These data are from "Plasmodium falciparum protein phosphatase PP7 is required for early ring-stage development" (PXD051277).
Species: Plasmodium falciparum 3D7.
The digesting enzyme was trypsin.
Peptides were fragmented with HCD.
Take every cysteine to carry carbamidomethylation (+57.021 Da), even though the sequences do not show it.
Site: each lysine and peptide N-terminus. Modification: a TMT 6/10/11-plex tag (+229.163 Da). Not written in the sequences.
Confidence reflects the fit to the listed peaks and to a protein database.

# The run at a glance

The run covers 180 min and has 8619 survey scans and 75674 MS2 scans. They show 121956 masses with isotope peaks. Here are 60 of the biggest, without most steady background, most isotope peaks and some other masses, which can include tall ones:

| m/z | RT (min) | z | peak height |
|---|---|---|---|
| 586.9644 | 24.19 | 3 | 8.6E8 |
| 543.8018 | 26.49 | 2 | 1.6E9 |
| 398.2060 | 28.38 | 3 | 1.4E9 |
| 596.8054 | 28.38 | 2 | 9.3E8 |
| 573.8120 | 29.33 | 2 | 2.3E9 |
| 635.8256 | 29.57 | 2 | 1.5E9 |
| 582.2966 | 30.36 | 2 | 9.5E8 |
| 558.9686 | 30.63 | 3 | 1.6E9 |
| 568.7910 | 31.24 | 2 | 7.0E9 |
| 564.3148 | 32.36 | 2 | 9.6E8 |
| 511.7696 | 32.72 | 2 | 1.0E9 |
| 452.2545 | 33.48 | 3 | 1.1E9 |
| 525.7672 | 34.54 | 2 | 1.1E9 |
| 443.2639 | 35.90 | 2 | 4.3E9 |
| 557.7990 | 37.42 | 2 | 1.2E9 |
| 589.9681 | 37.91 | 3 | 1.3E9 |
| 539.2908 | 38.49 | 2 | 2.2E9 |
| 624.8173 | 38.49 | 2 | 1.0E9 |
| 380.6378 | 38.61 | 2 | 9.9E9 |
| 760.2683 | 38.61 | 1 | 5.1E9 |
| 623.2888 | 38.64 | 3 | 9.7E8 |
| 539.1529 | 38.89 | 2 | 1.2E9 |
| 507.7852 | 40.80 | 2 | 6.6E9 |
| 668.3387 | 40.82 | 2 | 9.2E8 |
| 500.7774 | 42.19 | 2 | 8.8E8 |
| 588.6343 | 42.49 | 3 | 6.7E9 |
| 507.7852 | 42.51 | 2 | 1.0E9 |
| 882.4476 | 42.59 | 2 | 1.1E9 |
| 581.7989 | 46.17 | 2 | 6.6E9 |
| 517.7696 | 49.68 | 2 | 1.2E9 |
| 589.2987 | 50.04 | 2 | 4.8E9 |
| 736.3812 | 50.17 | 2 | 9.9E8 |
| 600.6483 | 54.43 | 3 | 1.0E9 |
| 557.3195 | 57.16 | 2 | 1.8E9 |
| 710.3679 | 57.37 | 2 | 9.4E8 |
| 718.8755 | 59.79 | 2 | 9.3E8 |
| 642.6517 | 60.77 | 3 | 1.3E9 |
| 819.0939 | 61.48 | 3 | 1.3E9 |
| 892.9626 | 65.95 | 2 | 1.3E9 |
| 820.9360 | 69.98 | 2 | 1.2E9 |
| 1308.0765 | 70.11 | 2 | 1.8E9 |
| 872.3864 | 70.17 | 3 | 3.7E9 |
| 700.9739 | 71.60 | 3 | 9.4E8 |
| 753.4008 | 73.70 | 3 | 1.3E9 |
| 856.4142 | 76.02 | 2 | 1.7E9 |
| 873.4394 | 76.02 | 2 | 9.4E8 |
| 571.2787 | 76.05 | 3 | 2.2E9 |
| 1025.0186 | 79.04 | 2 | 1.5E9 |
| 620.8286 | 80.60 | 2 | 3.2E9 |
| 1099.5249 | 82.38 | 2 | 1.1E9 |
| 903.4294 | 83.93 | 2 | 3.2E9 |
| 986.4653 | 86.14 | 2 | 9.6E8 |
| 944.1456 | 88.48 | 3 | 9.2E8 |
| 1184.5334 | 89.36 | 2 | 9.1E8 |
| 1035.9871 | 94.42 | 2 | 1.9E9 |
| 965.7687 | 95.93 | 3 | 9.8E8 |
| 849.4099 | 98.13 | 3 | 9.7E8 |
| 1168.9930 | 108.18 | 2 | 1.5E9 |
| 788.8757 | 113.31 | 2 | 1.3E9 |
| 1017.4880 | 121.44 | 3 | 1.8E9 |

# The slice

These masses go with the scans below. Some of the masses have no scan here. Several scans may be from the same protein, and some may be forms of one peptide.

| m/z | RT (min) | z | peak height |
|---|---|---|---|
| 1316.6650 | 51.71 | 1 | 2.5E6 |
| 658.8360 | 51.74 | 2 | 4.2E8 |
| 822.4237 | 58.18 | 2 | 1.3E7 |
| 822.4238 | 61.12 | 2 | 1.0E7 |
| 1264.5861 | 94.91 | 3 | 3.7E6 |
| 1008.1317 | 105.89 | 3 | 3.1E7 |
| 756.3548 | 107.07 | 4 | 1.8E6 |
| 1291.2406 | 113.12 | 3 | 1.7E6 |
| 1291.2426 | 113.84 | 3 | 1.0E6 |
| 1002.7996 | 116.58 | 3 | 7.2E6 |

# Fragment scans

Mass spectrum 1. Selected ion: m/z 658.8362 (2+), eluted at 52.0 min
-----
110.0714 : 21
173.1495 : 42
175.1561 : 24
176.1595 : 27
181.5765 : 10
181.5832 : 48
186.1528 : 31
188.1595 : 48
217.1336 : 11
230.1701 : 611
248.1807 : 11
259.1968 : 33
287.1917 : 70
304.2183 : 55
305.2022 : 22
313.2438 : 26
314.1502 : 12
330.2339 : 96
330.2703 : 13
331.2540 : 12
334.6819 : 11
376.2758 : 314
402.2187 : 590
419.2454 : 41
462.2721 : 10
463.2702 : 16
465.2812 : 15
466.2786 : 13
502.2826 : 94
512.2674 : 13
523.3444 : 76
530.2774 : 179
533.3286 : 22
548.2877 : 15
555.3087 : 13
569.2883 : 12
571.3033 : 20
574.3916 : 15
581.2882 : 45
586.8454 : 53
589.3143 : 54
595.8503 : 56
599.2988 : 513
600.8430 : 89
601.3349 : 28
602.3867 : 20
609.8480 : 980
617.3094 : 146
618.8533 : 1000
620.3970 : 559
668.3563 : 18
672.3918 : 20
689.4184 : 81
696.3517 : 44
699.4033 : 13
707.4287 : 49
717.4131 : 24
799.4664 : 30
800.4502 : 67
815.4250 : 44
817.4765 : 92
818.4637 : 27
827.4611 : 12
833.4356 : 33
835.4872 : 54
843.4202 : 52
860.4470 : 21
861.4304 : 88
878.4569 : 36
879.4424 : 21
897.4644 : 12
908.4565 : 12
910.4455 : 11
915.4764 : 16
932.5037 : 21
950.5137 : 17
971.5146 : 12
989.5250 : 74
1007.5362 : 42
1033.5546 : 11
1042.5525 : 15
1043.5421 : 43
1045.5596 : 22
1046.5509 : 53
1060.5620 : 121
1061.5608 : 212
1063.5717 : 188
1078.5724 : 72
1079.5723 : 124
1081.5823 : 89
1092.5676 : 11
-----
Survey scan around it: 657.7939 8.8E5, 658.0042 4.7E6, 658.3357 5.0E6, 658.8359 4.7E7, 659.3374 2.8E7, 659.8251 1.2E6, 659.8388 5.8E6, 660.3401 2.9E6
Peptide call: GDQS[Phospho]PFK
Reliability: 99%
Could also be: nothing close
Matched peaks: 230.1701 (tag ion), 259.1968 (a1), 287.1917 (b1), 376.2758 (y1), 402.2187 (b2), 502.2826 (a3), 512.2674 (b3-H2O), 523.3444 (y2), 530.2774 (b3), 599.2988 (b4-H3PO4), 602.3867 (y3-H2O), 609.8480 (prec-H3PO4^2+), 620.3970 (y3), 689.4184 (y4-H3PO4), 696.3517 (b5-H3PO4), 817.4765 (y5-H3PO4), 843.4202 (b6-H3PO4), 932.5037 (y6-H3PO4)

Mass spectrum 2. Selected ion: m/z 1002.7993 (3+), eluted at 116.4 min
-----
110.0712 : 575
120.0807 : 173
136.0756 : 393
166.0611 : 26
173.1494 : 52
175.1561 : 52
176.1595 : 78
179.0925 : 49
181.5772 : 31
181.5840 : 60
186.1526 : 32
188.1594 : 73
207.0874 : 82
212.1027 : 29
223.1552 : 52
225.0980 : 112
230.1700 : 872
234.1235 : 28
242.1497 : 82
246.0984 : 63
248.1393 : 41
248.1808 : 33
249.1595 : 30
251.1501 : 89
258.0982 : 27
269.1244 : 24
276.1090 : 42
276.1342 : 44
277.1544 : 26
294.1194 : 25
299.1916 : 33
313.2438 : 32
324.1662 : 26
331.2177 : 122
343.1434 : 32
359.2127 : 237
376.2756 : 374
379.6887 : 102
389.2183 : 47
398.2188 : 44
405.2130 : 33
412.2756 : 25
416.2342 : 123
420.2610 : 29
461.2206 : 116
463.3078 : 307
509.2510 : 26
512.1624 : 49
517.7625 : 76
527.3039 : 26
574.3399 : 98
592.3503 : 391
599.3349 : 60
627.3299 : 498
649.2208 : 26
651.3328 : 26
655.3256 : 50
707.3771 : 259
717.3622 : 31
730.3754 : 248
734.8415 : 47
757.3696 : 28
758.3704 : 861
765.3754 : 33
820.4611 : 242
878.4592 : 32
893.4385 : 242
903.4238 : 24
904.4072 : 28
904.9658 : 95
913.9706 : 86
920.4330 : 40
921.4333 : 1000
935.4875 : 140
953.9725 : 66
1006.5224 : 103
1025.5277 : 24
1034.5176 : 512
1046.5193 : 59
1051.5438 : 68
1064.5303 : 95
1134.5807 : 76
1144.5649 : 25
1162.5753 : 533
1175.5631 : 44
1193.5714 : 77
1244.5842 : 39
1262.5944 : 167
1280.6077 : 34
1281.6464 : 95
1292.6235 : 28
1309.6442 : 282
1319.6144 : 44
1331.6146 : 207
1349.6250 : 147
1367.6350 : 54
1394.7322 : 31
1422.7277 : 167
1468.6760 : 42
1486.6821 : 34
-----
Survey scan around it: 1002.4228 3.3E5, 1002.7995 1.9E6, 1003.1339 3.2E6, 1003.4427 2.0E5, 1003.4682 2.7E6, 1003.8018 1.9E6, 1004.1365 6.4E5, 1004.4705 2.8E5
Peptide call: EGPNMYIQFLHSS[Phospho]EEDIDESK
Reliability: 60%
Could also be: EGPNMYIQFLHS[Phospho]SEEDIDESK [35%]
Localization is not certain.
Matched peaks (top candidate): 110.0712 (immonium H), 120.0807 (immonium F), 136.0756 (immonium Y), 207.0874 (internal HS-H2O), 212.1027 (internal PN), 223.1552 (y2-H2O^2+), 225.0980 (internal HS), 230.1700 (tag ion), 242.1497 (internal IQ), 248.1393 (internal QF-CO), 249.1595 (internal YI-CO), 251.1501 (internal LH), 269.1244 (internal GPN), 276.1342 (internal QF), 277.1544 (internal YI), 331.2177 (a1), 343.1434 (internal PNM), 359.2127 (b1), 376.2756 (y1), 389.2183 (internal IQF), 398.2188 (internal FLH), 405.2130 (internal YIQ), 416.2342 (b2), 463.3078 (y2), 574.3399 (y3-H2O), 592.3503 (y3), 599.3349 (a4), 627.3299 (b4), 707.3771 (y4), 730.3754 (a5), 758.3704 (b5), 820.4611 (y5), 893.4385 (a6), 903.4238 (b6-H2O), 904.4072 (b6-NH3), 921.4333 (b6), 935.4875 (y6), 1006.5224 (a7), 1034.5176 (b7), 1046.5193 (y7-H2O), 1064.5303 (y7), 1134.5807 (a8), 1144.5649 (b8-H2O), 1162.5753 (b8), 1175.5631 (y8-H2O), 1193.5714 (y8), 1262.5944 (y9-H3PO4), 1281.6464 (a9), 1292.6235 (b9-NH3), 1309.6442 (b9), 1349.6250 (y10-H3PO4), 1394.7322 (a10), 1422.7277 (b10), 1486.6821 (y11-H3PO4)

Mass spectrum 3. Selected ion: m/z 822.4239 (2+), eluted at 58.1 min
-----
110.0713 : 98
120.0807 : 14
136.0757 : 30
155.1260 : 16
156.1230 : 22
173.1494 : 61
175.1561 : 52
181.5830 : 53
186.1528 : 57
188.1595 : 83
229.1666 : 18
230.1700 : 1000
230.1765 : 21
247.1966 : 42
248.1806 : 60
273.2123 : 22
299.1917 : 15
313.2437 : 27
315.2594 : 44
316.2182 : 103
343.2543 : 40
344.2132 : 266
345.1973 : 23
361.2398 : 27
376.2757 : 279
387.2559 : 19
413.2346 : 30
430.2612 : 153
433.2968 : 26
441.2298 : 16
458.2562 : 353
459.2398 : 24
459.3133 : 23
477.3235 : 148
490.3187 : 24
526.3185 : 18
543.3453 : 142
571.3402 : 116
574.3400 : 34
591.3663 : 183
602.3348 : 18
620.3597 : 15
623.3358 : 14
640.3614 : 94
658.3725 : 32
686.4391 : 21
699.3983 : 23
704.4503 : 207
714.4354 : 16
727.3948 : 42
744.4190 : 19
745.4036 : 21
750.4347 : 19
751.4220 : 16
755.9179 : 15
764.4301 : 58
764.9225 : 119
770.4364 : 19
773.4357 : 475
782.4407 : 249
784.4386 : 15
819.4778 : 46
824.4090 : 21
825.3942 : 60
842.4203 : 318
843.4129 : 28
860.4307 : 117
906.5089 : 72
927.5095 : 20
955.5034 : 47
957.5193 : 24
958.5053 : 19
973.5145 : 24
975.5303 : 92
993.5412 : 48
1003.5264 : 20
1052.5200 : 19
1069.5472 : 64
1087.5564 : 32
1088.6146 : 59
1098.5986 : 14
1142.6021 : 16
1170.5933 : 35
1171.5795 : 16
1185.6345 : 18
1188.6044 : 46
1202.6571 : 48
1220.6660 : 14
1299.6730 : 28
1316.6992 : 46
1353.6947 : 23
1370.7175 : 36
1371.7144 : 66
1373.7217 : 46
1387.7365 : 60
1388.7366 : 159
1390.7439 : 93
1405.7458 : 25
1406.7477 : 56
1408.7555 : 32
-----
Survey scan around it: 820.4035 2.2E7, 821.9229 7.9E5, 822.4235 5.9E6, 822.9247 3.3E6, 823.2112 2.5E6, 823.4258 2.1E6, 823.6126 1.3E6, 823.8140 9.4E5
Peptide call: NNIS[Phospho]SDINTK
Reliability: 55%
Could also be: NNISS[Phospho]DINTK [45%]
Localization is not certain.
Matched peaks (top candidate): 230.1700 (tag ion), 316.2182 (a1), 344.2132 (b1), 376.2757 (y1), 430.2612 (a2), 441.2298 (b2-NH3), 458.2562 (b2), 459.3133 (y2-H2O), 477.3235 (y2), 543.3453 (a3), 571.3402 (b3), 574.3400 (y3-NH3), 591.3663 (y3), 640.3614 (b4-H3PO4), 686.4391 (y4-H2O), 704.4503 (y4), 727.3948 (b5-H3PO4), 773.4357 (prec-H3PO4^2+), 819.4778 (y5), 842.4203 (b6-H3PO4), 906.5089 (y6), 955.5034 (b7-H3PO4), 975.5303 (y7-H3PO4), 1069.5472 (b8-H3PO4), 1088.6146 (y8-H3PO4), 1170.5933 (b9-H3PO4), 1202.6571 (y9-H3PO4)

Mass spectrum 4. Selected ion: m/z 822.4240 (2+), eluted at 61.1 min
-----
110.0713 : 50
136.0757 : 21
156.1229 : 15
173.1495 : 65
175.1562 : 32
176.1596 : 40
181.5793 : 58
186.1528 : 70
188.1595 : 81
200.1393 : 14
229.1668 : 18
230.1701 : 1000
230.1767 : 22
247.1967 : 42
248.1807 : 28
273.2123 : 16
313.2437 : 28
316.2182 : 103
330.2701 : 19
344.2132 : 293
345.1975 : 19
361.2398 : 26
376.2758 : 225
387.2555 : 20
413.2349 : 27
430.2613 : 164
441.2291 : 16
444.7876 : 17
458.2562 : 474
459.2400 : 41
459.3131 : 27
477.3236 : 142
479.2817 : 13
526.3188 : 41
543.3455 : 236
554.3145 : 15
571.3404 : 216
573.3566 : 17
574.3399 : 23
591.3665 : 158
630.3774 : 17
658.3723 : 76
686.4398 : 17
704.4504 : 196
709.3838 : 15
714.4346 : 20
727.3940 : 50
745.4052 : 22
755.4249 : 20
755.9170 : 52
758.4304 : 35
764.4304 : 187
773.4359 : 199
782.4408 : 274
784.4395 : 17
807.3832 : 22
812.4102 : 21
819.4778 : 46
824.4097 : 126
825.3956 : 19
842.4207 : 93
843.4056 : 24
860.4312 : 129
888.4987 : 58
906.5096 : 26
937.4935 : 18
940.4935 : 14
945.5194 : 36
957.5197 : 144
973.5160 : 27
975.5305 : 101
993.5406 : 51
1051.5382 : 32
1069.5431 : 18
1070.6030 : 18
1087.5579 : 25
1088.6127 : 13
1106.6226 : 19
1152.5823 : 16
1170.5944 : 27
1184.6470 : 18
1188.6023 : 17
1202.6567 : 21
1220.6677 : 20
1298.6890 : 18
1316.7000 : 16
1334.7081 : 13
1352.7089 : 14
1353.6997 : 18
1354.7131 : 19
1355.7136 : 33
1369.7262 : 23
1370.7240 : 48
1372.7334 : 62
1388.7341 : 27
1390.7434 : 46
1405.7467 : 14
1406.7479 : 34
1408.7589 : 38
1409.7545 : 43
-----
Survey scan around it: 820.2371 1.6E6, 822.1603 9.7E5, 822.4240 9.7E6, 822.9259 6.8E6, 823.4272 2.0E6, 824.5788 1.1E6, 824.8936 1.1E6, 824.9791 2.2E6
Peptide call: NNISS[Phospho]DINTK
Reliability: 95%
Could also be: nothing close
Matched peaks: 230.1701 (tag ion), 316.2182 (a1), 344.2132 (b1), 376.2758 (y1), 430.2613 (a2), 441.2291 (b2-NH3), 458.2562 (b2), 459.3131 (y2-H2O), 477.3236 (y2), 543.3455 (a3), 554.3145 (b3-NH3), 571.3404 (b3), 573.3566 (y3-H2O), 574.3399 (y3-NH3), 591.3665 (y3), 630.3774 (a4), 658.3723 (b4), 686.4398 (y4-H2O), 704.4504 (y4), 727.3940 (b5-H3PO4), 773.4359 (prec-H3PO4^2+), 819.4778 (y5), 842.4207 (b6-H3PO4), 888.4987 (y6-H3PO4), 975.5305 (y7-H3PO4), 1069.5431 (b8-H3PO4), 1088.6127 (y8-H3PO4), 1170.5944 (b9-H3PO4), 1202.6567 (y9-H3PO4)

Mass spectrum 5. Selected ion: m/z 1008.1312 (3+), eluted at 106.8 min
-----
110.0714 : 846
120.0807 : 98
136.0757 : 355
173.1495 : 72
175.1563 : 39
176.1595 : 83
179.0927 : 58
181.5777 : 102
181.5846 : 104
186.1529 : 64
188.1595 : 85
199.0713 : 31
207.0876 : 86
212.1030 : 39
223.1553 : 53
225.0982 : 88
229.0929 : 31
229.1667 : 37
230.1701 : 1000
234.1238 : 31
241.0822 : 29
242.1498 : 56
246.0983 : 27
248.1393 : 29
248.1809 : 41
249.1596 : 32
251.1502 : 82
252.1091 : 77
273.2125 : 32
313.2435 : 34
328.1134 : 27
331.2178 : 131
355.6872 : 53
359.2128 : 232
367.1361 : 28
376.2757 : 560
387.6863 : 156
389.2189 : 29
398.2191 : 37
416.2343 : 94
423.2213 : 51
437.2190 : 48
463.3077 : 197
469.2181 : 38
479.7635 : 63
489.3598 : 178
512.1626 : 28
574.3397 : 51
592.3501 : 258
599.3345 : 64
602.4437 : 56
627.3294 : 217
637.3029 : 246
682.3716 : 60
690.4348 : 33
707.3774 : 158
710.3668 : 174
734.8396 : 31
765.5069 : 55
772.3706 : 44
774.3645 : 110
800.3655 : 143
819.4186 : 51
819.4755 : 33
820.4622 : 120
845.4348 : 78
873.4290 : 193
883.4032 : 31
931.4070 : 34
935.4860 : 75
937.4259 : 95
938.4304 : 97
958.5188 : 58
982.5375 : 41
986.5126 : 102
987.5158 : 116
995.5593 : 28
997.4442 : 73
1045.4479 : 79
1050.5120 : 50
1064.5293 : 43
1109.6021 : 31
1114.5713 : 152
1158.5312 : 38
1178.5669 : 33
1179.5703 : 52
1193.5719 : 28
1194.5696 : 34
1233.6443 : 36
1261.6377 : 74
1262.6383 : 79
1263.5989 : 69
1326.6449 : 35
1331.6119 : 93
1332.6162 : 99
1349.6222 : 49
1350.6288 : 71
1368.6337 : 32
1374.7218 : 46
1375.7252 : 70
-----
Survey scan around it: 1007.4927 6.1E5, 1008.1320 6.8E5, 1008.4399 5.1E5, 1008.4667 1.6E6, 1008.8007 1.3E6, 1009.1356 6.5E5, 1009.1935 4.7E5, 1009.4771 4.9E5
Peptide call: EGPNM[Oxidation]YIQFLHS[Phospho]SEEDIDESK
Reliability: 55%
Could also be: EGPNM[Oxidation]YIQFLHSS[Phospho]EEDIDESK [45%]
Localization is not certain.
Matched peaks (top candidate): 110.0714 (immonium H), 120.0807 (immonium F), 136.0757 (immonium Y), 212.1030 (internal PN), 223.1553 (y2-H2O^2+), 230.1701 (tag ion), 242.1498 (internal IQ), 251.1502 (internal LH), 331.2178 (a1), 359.2128 (b1), 376.2757 (y1), 389.2189 (internal IQF), 398.2191 (b2-H2O), 416.2343 (b2), 463.3077 (y2), 574.3397 (y3-H2O), 592.3501 (y3), 599.3345 (a4), 627.3294 (b4), 707.3774 (y4), 710.3668 (b5-CH4SO), 774.3645 (b5), 820.4622 (y5), 873.4290 (b6-CH4SO), 935.4860 (y6), 937.4259 (b6), 938.4304 (b6 M+1), 986.5126 (b7-CH4SO), 987.5158 (b7-CH4SO M+1), 1050.5120 (b7), 1064.5293 (y7), 1114.5713 (b8-CH4SO), 1178.5669 (b8), 1193.5719 (y8), 1194.5696 (y8 M+1), 1261.6377 (b9-CH4SO), 1262.6383 (b9-CH4SO M+1), 1349.6222 (y10-H3PO4), 1350.6288 (y10-H3PO4 M+1), 1374.7218 (b10-CH4SO), 1375.7252 (b10-CH4SO M+1)

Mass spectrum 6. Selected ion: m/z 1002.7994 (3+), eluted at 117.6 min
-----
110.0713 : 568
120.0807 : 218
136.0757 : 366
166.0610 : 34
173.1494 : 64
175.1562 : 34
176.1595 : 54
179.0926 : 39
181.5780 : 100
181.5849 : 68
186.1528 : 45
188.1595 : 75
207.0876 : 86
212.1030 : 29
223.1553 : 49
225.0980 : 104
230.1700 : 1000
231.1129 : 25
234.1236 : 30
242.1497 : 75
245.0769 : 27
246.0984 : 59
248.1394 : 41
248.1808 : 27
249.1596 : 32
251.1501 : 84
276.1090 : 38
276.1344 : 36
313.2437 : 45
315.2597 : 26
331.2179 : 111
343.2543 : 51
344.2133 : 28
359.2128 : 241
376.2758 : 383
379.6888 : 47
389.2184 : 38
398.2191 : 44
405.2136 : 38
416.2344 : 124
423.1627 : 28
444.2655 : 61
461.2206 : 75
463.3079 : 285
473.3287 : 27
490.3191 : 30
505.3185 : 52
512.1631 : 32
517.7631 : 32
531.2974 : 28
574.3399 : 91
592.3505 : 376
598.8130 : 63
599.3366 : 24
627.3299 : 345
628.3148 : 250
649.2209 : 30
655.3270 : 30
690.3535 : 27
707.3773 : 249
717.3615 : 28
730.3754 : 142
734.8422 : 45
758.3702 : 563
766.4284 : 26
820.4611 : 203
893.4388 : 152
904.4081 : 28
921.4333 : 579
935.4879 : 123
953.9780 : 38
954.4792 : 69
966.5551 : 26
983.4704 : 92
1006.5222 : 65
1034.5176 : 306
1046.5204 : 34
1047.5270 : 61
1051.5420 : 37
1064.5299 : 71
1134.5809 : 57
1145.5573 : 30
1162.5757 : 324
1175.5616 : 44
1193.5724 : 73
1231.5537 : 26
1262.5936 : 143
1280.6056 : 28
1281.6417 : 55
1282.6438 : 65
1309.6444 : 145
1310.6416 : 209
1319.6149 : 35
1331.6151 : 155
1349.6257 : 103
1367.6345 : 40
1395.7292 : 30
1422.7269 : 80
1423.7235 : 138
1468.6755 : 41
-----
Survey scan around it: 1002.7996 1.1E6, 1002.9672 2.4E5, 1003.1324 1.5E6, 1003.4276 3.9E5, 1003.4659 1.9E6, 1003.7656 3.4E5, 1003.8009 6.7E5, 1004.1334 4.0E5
Peptide call: EGPNMYIQFLHSS[Phospho]EEDIDESK
Reliability: 55%
Could also be: EGPNMYIQFLHS[Phospho]SEEDIDESK [45%]
Localization is not certain.
Matched peaks (top candidate): 110.0713 (immonium H), 120.0807 (immonium F), 136.0757 (immonium Y), 207.0876 (internal HS-H2O), 212.1030 (internal PN), 223.1553 (y2-H2O^2+), 225.0980 (internal HS), 230.1700 (tag ion), 242.1497 (internal IQ), 245.0769 (internal ED), 248.1394 (internal QF-CO), 251.1501 (internal LH), 276.1344 (internal QF), 331.2179 (a1), 359.2128 (b1), 376.2758 (y1), 389.2184 (internal IQF), 398.2191 (b2-H2O), 405.2136 (internal YIQ), 416.2344 (b2), 463.3079 (y2), 574.3399 (y3-H2O), 592.3505 (y3), 599.3366 (a4), 627.3299 (b4), 690.3535 (y4-NH3), 707.3773 (y4), 730.3754 (a5), 758.3702 (b5), 820.4611 (y5), 893.4388 (a6), 904.4081 (b6-NH3), 921.4333 (b6), 935.4879 (y6), 1006.5222 (a7), 1034.5176 (b7), 1046.5204 (y7-H2O), 1064.5299 (y7), 1134.5809 (a8), 1145.5573 (b8-NH3), 1162.5757 (b8), 1175.5616 (y8-H2O), 1193.5724 (y8), 1262.5936 (y9-H3PO4), 1281.6417 (a9), 1282.6438 (a9 M+1), 1309.6444 (b9), 1310.6416 (b9 M+1), 1349.6257 (y10-H3PO4), 1422.7269 (b10)

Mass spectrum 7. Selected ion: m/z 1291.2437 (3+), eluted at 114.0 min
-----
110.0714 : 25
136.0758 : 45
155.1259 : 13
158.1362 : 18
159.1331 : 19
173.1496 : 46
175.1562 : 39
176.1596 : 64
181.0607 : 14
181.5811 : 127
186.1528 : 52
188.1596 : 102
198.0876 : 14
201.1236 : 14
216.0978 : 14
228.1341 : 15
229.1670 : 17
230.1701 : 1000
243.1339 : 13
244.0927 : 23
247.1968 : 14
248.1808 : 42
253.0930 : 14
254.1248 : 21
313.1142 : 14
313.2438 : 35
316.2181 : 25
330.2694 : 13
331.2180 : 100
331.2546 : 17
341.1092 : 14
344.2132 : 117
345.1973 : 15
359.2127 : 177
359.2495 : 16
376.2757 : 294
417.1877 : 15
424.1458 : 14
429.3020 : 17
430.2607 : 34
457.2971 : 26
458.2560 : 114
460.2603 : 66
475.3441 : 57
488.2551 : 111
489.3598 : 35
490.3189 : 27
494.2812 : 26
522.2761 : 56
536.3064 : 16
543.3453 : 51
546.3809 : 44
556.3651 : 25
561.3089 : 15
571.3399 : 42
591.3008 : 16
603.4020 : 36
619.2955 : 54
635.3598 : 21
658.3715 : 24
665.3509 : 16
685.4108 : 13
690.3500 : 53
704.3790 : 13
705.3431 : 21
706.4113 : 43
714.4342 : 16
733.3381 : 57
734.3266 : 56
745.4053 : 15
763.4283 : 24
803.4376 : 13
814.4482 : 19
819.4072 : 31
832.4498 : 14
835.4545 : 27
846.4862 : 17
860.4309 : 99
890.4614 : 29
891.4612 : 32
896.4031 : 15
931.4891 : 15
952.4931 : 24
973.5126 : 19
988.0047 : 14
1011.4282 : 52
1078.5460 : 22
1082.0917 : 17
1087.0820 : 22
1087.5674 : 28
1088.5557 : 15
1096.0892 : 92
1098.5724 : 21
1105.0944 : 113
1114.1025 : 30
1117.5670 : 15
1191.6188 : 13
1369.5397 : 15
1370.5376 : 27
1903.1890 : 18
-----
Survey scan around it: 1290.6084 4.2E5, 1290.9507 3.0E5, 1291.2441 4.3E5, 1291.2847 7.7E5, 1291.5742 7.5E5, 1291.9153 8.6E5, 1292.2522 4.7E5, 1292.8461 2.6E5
Against scan 4, the neutral mass is about 2227.88 Da heavier. Shared peaks include that scan's b1, b2, b3, b4 and y1.
Peptide call: NNISSDINTKNEDS[Phospho]IS[Phospho]INS[Phospho]S[Phospho]NNEQVK
Reliability: 70%
Could also be: NNISSDINT[Phospho]KNEDS[Phospho]ISINS[Phospho]S[Phospho]NNEQVK [5%]; NNISSDINT[Phospho]KNEDSIS[Phospho]INS[Phospho]S[Phospho]NNEQVK [5%]
Localization is not certain.
Matched peaks (top candidate): 230.1701 (tag ion), 316.2181 (a1), 344.2132 (b1), 359.2495 (y1-NH3), 376.2757 (y1), 430.2607 (a2), 458.2560 (b2), 475.3441 (y2), 543.3453 (a3), 571.3399 (b3), 603.4020 (y3), 658.3715 (b4), 714.4342 (y4-H2O), 745.4053 (b5), 846.4862 (y5), 860.4309 (b6), 952.4931 (b13^2+), 973.5126 (b7), 1087.5674 (b8)
Apparently also in the isolation window: EEMNYDENDNRY[Phospho]ILLESQDIENECGLK, 3+, precursor 1291.25. Ions: 488.2551 (b2), 489.3598 (y2), 546.3809 (y3), 619.2955 (b3), 706.4113 (y4), 733.3381 (b4), 835.4545 (y5), 896.4031 (b5), 1011.4282 (b6), 1078.5460 (y7), 1191.6188 (y8), 1369.5397 (b9)

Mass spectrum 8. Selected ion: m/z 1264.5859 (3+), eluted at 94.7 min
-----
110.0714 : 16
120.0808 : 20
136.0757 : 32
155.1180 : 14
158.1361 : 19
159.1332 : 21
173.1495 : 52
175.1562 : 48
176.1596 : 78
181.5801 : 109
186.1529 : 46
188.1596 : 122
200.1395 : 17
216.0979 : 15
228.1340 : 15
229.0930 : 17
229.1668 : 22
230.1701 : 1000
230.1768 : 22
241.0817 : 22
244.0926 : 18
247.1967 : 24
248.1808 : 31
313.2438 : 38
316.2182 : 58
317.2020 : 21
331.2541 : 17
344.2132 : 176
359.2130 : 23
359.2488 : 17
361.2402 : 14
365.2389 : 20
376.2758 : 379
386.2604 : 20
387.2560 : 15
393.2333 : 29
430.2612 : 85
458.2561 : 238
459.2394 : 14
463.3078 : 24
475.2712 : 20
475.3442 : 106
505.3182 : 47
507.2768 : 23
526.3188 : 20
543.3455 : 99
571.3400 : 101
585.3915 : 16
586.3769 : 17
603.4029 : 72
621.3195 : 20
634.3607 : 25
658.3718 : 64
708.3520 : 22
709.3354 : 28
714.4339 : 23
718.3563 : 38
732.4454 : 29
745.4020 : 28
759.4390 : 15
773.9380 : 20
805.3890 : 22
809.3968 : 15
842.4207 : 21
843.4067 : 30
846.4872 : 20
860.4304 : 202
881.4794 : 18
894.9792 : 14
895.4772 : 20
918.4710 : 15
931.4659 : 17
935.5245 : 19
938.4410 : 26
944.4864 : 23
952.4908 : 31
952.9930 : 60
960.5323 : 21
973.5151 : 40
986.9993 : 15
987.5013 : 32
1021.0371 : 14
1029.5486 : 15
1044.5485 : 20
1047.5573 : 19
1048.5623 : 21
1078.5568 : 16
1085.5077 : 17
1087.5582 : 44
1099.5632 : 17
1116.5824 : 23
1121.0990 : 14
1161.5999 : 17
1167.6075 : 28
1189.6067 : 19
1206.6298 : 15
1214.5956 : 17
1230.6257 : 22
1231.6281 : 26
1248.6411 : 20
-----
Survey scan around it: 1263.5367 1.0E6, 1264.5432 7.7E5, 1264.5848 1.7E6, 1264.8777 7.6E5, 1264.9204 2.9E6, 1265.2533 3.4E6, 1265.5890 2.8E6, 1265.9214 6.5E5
Compared with scan 4, this peptide measures about 2147.90 Da heavier. The peaks in common include that scan's b1, b2, b3, b4 and y1.
Peptide call: NNISSDINTKNEDS[Phospho]IS[Phospho]INS[Phospho]SNNEQVK
Reliability: 65%
Could also be: NNISSDINTKNEDS[Phospho]IS[Phospho]INSS[Phospho]NNEQVK [30%]
Localization is not certain.
Matched peaks (top candidate): 200.1395 (internal NI-CO), 216.0979 (internal NT), 228.1340 (internal NI), 229.0930 (internal NN), 230.1701 (tag ion), 244.0926 (internal NE), 316.2182 (a1), 344.2132 (b1), 359.2488 (y1-NH3), 376.2758 (y1), 430.2612 (a2), 458.2561 (b2), 475.3442 (y2), 543.3455 (a3), 571.3400 (b3), 585.3915 (y3-H2O), 586.3769 (y3-NH3), 603.4029 (y3), 658.3718 (b4), 714.4339 (y4-H2O), 732.4454 (y4), 745.4020 (b5), 842.4207 (b6-H2O), 843.4067 (b6-NH3), 846.4872 (y5), 860.4304 (b6), 894.9792 (b12^2+), 895.4772 (b12^2+ M+1), 952.4908 (b13^2+), 952.9930 (b13^2+ M+1), 960.5323 (y6), 973.5151 (b7), 986.9993 (b14-H3PO4^2+), 987.5013 (b14-H3PO4^2+ M+1), 1029.5486 (y7-H2O), 1047.5573 (y7), 1048.5623 (y7 M+1), 1087.5582 (b8), 1116.5824 (y8-H3PO4), 1230.6257 (y9-H3PO4), 1231.6281 (y9-H3PO4 M+1)

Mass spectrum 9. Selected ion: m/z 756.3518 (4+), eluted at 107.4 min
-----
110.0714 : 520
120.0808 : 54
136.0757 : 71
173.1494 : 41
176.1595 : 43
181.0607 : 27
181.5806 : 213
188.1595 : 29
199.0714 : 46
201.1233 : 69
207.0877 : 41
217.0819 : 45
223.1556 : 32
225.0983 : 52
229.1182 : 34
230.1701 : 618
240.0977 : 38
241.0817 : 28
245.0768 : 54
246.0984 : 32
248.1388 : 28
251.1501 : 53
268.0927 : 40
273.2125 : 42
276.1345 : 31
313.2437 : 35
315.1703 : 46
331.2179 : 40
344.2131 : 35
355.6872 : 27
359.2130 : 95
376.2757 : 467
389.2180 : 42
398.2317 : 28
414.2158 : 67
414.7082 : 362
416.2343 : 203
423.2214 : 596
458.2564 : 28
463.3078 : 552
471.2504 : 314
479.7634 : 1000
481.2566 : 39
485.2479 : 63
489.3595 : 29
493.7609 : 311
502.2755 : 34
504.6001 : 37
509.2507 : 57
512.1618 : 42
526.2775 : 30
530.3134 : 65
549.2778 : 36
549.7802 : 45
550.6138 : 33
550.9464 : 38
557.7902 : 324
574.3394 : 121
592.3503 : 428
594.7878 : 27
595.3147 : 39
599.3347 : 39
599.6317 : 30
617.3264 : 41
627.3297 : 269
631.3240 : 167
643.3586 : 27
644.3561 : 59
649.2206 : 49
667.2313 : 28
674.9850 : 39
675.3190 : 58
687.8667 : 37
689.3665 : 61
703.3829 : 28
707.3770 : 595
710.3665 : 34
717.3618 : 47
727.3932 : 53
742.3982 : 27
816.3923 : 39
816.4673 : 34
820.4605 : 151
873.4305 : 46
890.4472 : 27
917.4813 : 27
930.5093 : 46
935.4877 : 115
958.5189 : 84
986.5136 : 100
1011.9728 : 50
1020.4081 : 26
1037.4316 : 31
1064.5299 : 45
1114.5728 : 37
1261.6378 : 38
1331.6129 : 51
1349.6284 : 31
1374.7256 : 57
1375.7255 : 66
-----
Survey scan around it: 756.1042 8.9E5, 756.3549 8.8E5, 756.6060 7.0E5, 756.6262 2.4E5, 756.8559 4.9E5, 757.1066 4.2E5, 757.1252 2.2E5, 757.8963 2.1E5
Peptide call: EGPNM[Oxidation]YIQFLHSS[Phospho]EEDIDESK
Reliability: 45%
Could also be: EGPNM[Oxidation]YIQFLHS[Phospho]SEEDIDESK [30%]; EGPNM[Oxidation]Y[Phospho]IQFLHSSEEDIDESK [25%]
Localization is not certain.
Matched peaks (top candidate): 110.0714 (immonium H), 120.0808 (immonium F), 136.0757 (immonium Y), 230.1701 (tag ion), 331.2179 (a1), 359.2130 (b1), 376.2757 (y1), 389.2180 (internal IQF), 416.2343 (b2), 463.3078 (y2), 485.2479 (internal FLHS), 526.2775 (internal QFLH), 574.3394 (y3-H2O), 592.3503 (y3), 599.3347 (a4), 627.3297 (b4), 675.3190 (y10-H3PO4^2+), 689.3665 (y4-H2O), 707.3770 (y4), 710.3665 (b5-CH4SO), 820.4605 (y5), 873.4305 (b6-CH4SO), 917.4813 (y6-H2O), 935.4877 (y6), 986.5136 (b7-CH4SO), 1064.5299 (y7), 1114.5728 (b8-CH4SO), 1261.6378 (b9-CH4SO), 1349.6284 (y10-H3PO4), 1374.7256 (b10-CH4SO), 1375.7255 (b10-CH4SO M+1)

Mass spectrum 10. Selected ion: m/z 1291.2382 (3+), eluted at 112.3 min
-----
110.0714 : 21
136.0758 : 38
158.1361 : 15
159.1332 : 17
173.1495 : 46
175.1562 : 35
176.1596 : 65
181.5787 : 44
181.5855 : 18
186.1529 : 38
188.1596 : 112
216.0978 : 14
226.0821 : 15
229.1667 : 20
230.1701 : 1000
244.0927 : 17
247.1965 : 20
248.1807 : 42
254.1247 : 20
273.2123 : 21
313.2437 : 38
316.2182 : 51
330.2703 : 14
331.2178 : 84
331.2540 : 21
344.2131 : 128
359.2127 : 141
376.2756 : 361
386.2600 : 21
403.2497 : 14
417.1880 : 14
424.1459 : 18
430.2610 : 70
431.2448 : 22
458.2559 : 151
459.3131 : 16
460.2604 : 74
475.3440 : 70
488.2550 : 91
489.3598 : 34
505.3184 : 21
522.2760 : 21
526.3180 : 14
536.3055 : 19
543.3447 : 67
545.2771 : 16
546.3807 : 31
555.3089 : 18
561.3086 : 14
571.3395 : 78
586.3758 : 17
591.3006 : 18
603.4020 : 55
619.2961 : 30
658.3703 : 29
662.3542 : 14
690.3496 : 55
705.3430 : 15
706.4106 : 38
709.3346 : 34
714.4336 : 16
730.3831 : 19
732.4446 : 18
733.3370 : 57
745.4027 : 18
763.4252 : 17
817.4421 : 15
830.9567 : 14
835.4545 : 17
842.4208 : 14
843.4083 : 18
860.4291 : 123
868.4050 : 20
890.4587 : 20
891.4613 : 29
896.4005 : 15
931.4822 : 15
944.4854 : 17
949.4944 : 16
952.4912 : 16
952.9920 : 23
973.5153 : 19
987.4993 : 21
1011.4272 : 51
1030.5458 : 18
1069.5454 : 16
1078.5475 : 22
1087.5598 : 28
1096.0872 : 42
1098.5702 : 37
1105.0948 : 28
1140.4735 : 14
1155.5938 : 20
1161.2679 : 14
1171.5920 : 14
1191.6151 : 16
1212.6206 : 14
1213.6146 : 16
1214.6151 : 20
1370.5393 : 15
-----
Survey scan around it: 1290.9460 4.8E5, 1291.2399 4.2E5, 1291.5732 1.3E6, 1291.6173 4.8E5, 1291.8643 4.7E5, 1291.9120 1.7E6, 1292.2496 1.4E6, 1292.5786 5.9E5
Compared with scan 4, the neutral mass is about 2227.86 Da heavier. The peaks in common include that scan's b1, b2, b3, b4 and y1.
Peptide call: NNISSDINTKNEDS[Phospho]IS[Phospho]INS[Phospho]S[Phospho]NNEQVK
Reliability: 70%
Could also be: nothing close
Matched peaks: 230.1701 (tag ion), 316.2182 (a1), 344.2131 (b1), 376.2756 (y1), 430.2610 (a2), 458.2559 (b2), 475.3440 (y2), 543.3447 (a3), 571.3395 (b3), 586.3758 (y3-NH3), 603.4020 (y3), 658.3703 (b4), 714.4336 (y4-H2O), 732.4446 (y4), 745.4027 (b5), 842.4208 (b6-H2O), 843.4083 (b6-NH3), 860.4291 (b6), 952.4912 (b13^2+), 952.9920 (b13^2+ M+1), 973.5153 (b7), 1069.5454 (b8-H2O), 1087.5598 (b8)

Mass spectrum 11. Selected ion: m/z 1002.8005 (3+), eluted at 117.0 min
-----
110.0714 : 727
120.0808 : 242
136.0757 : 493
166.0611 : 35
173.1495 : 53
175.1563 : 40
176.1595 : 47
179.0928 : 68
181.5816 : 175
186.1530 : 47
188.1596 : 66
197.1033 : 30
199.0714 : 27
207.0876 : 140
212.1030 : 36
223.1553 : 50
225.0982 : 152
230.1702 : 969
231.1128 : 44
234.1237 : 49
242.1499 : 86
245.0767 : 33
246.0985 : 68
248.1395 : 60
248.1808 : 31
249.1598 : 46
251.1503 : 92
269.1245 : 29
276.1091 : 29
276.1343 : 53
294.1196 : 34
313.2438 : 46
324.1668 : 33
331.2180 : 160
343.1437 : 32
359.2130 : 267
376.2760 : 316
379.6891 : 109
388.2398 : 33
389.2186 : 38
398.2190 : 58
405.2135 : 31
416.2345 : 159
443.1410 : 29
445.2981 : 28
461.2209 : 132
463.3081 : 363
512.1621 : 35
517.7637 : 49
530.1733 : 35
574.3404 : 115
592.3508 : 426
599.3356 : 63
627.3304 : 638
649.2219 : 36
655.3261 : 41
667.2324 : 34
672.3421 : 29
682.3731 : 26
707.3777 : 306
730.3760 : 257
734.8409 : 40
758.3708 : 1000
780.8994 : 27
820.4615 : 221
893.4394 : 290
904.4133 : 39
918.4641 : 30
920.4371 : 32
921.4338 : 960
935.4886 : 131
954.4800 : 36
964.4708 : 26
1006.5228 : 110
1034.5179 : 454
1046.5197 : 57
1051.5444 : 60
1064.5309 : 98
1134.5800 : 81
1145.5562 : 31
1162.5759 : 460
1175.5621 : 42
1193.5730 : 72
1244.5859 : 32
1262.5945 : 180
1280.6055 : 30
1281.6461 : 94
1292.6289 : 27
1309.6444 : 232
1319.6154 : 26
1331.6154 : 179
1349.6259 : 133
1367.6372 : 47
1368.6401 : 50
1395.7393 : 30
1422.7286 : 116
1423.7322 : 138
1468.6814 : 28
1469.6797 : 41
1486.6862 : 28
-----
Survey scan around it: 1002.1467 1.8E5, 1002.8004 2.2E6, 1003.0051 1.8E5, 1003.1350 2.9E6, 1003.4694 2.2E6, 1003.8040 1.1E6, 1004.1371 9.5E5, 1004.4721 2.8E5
Peptide call: EGPNMYIQFLHSS[Phospho]EEDIDESK
Reliability: 55%
Could also be: EGPNMYIQFLHS[Phospho]SEEDIDESK [40%]
Localization is not certain.
Matched peaks (top candidate): 110.0714 (immonium H), 120.0808 (immonium F), 136.0757 (immonium Y), 197.1033 (internal HS-CO), 207.0876 (internal HS-H2O), 212.1030 (internal PN), 223.1553 (y2-H2O^2+), 225.0982 (internal HS), 230.1702 (tag ion), 242.1499 (internal IQ), 245.0767 (internal ED), 248.1395 (internal QF-CO), 251.1503 (internal LH), 269.1245 (internal GPN), 276.1343 (internal QF), 331.2180 (a1), 343.1437 (internal PNM), 359.2130 (b1), 376.2760 (y1), 388.2398 (a2), 389.2186 (internal IQF), 398.2190 (internal FLH), 405.2135 (internal YIQ), 416.2345 (b2), 445.2981 (y2-H2O), 463.3081 (y2), 574.3404 (y3-H2O), 592.3508 (y3), 599.3356 (a4), 627.3304 (b4), 707.3777 (y4), 730.3760 (a5), 758.3708 (b5), 820.4615 (y5), 893.4394 (a6), 904.4133 (b6-NH3), 918.4641 (y6-NH3), 921.4338 (b6), 935.4886 (y6), 1006.5228 (a7), 1034.5179 (b7), 1046.5197 (y7-H2O), 1064.5309 (y7), 1134.5800 (a8), 1145.5562 (b8-NH3), 1162.5759 (b8), 1175.5621 (y8-H2O), 1193.5730 (y8), 1262.5945 (y9-H3PO4), 1281.6461 (a9), 1292.6289 (b9-NH3), 1309.6444 (b9), 1349.6259 (y10-H3PO4), 1422.7286 (b10), 1423.7322 (b10 M+1), 1486.6862 (y11-H3PO4)

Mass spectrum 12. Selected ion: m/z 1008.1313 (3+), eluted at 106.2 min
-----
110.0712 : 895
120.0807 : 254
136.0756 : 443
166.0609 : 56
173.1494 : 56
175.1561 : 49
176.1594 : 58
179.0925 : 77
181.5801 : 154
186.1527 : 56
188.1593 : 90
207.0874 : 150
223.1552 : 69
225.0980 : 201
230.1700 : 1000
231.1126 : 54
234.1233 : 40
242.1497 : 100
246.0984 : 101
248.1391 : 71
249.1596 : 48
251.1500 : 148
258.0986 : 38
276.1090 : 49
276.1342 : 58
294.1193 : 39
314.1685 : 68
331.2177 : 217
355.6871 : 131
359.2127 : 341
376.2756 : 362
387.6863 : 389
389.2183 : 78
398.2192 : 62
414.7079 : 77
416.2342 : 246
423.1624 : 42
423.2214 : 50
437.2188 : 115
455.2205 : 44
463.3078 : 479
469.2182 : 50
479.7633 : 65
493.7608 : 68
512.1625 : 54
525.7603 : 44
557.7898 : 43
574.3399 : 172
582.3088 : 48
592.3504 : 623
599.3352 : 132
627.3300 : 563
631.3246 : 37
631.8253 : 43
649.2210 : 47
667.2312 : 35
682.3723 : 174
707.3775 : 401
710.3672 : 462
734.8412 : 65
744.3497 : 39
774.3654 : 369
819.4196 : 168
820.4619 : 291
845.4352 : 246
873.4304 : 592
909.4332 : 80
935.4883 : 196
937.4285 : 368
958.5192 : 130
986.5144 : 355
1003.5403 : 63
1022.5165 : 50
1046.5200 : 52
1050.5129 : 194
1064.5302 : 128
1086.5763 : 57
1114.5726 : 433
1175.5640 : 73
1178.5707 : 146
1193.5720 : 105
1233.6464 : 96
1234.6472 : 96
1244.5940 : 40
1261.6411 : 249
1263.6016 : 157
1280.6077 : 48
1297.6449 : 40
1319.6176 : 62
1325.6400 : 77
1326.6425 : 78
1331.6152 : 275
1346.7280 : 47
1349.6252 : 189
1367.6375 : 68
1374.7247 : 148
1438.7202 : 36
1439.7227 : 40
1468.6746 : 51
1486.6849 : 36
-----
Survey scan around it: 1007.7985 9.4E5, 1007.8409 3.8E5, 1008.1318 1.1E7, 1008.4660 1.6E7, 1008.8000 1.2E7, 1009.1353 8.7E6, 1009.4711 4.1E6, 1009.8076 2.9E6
Peptide call: EGPNM[Oxidation]YIQFLHS[Phospho]SEEDIDESK
Reliability: 95%
Could also be: EGPNM[Oxidation]YIQFLHSS[Phospho]EEDIDESK [5%]
Localization is not certain.
Matched peaks (top candidate): 110.0712 (immonium H), 120.0807 (immonium F), 136.0756 (immonium Y), 223.1552 (y2-H2O^2+), 230.1700 (tag ion), 242.1497 (internal IQ), 248.1391 (internal QF-CO), 251.1500 (internal LH), 276.1342 (internal QF), 331.2177 (a1), 359.2127 (b1), 376.2756 (y1), 389.2183 (internal IQF), 398.2192 (b2-H2O), 416.2342 (b2), 463.3078 (y2), 574.3399 (y3-H2O), 592.3504 (y3), 599.3352 (a4), 627.3300 (b4), 707.3775 (y4), 710.3672 (b5-CH4SO), 774.3654 (b5), 820.4619 (y5), 873.4304 (b6-CH4SO), 909.4332 (a6), 935.4883 (y6), 937.4285 (b6), 986.5144 (b7-CH4SO), 1022.5165 (a7), 1046.5200 (y7-H2O), 1050.5129 (b7), 1064.5302 (y7), 1114.5726 (b8-CH4SO), 1175.5640 (y8-H2O), 1178.5707 (b8), 1193.5720 (y8), 1261.6411 (b9-CH4SO), 1280.6077 (y9), 1297.6449 (a9), 1325.6400 (b9), 1326.6425 (b9 M+1), 1349.6252 (y10-H3PO4), 1374.7247 (b10-CH4SO), 1438.7202 (b10), 1439.7227 (b10 M+1), 1486.6849 (y11-H3PO4)

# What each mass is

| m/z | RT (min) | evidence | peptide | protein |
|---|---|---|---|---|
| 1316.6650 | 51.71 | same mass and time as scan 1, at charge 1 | GDQS[Phospho]PFK | DNA-directed RNA polymerase subunit (O77375) |
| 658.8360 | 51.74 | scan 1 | GDQS[Phospho]PFK | DNA-directed RNA polymerase subunit (O77375) |
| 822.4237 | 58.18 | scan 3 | NNIS[Phospho]SDINTK (site uncertain) | DNA-directed RNA polymerase subunit (O77375) |
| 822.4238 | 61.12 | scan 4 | NNISS[Phospho]DINTK | DNA-directed RNA polymerase subunit (O77375) |
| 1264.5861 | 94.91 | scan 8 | NNISSDINTKNEDS[Phospho]IS[Phospho]INS[Phospho]SNNEQVK (site uncertain) | DNA-directed RNA polymerase subunit (O77375) |
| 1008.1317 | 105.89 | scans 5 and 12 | EGPNM[Oxidation]YIQFLHS[Phospho]SEEDIDESK (site uncertain) | DNA-directed RNA polymerase subunit (O77375) |
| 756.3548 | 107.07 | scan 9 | EGPNM[Oxidation]YIQFLHSS[Phospho]EEDIDESK (site uncertain) | DNA-directed RNA polymerase subunit (O77375) |
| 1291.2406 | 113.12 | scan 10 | NNISSDINTKNEDS[Phospho]IS[Phospho]INS[Phospho]S[Phospho]NNEQVK (uncertain) | DNA-directed RNA polymerase subunit (O77375), if the peptide is right |
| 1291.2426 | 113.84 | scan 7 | NNISSDINTKNEDS[Phospho]IS[Phospho]INS[Phospho]S[Phospho]NNEQVK (uncertain) | DNA-directed RNA polymerase subunit (O77375), if the peptide is right |
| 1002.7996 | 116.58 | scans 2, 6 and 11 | EGPNMYIQFLHSS[Phospho]EEDIDESK (site uncertain) | DNA-directed RNA polymerase subunit (O77375) |

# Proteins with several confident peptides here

- Scans 1, 2, 3, 4, 5, 6, 8, 9, 11 and 12: 4 peptides of DNA-directed RNA polymerase subunit (PF3D7_0318200, O77375). These scans cover residues 213-233, 1220-1226 and 1646-1671 of its 2457 residues. Scans 7 and 10 may belong here too.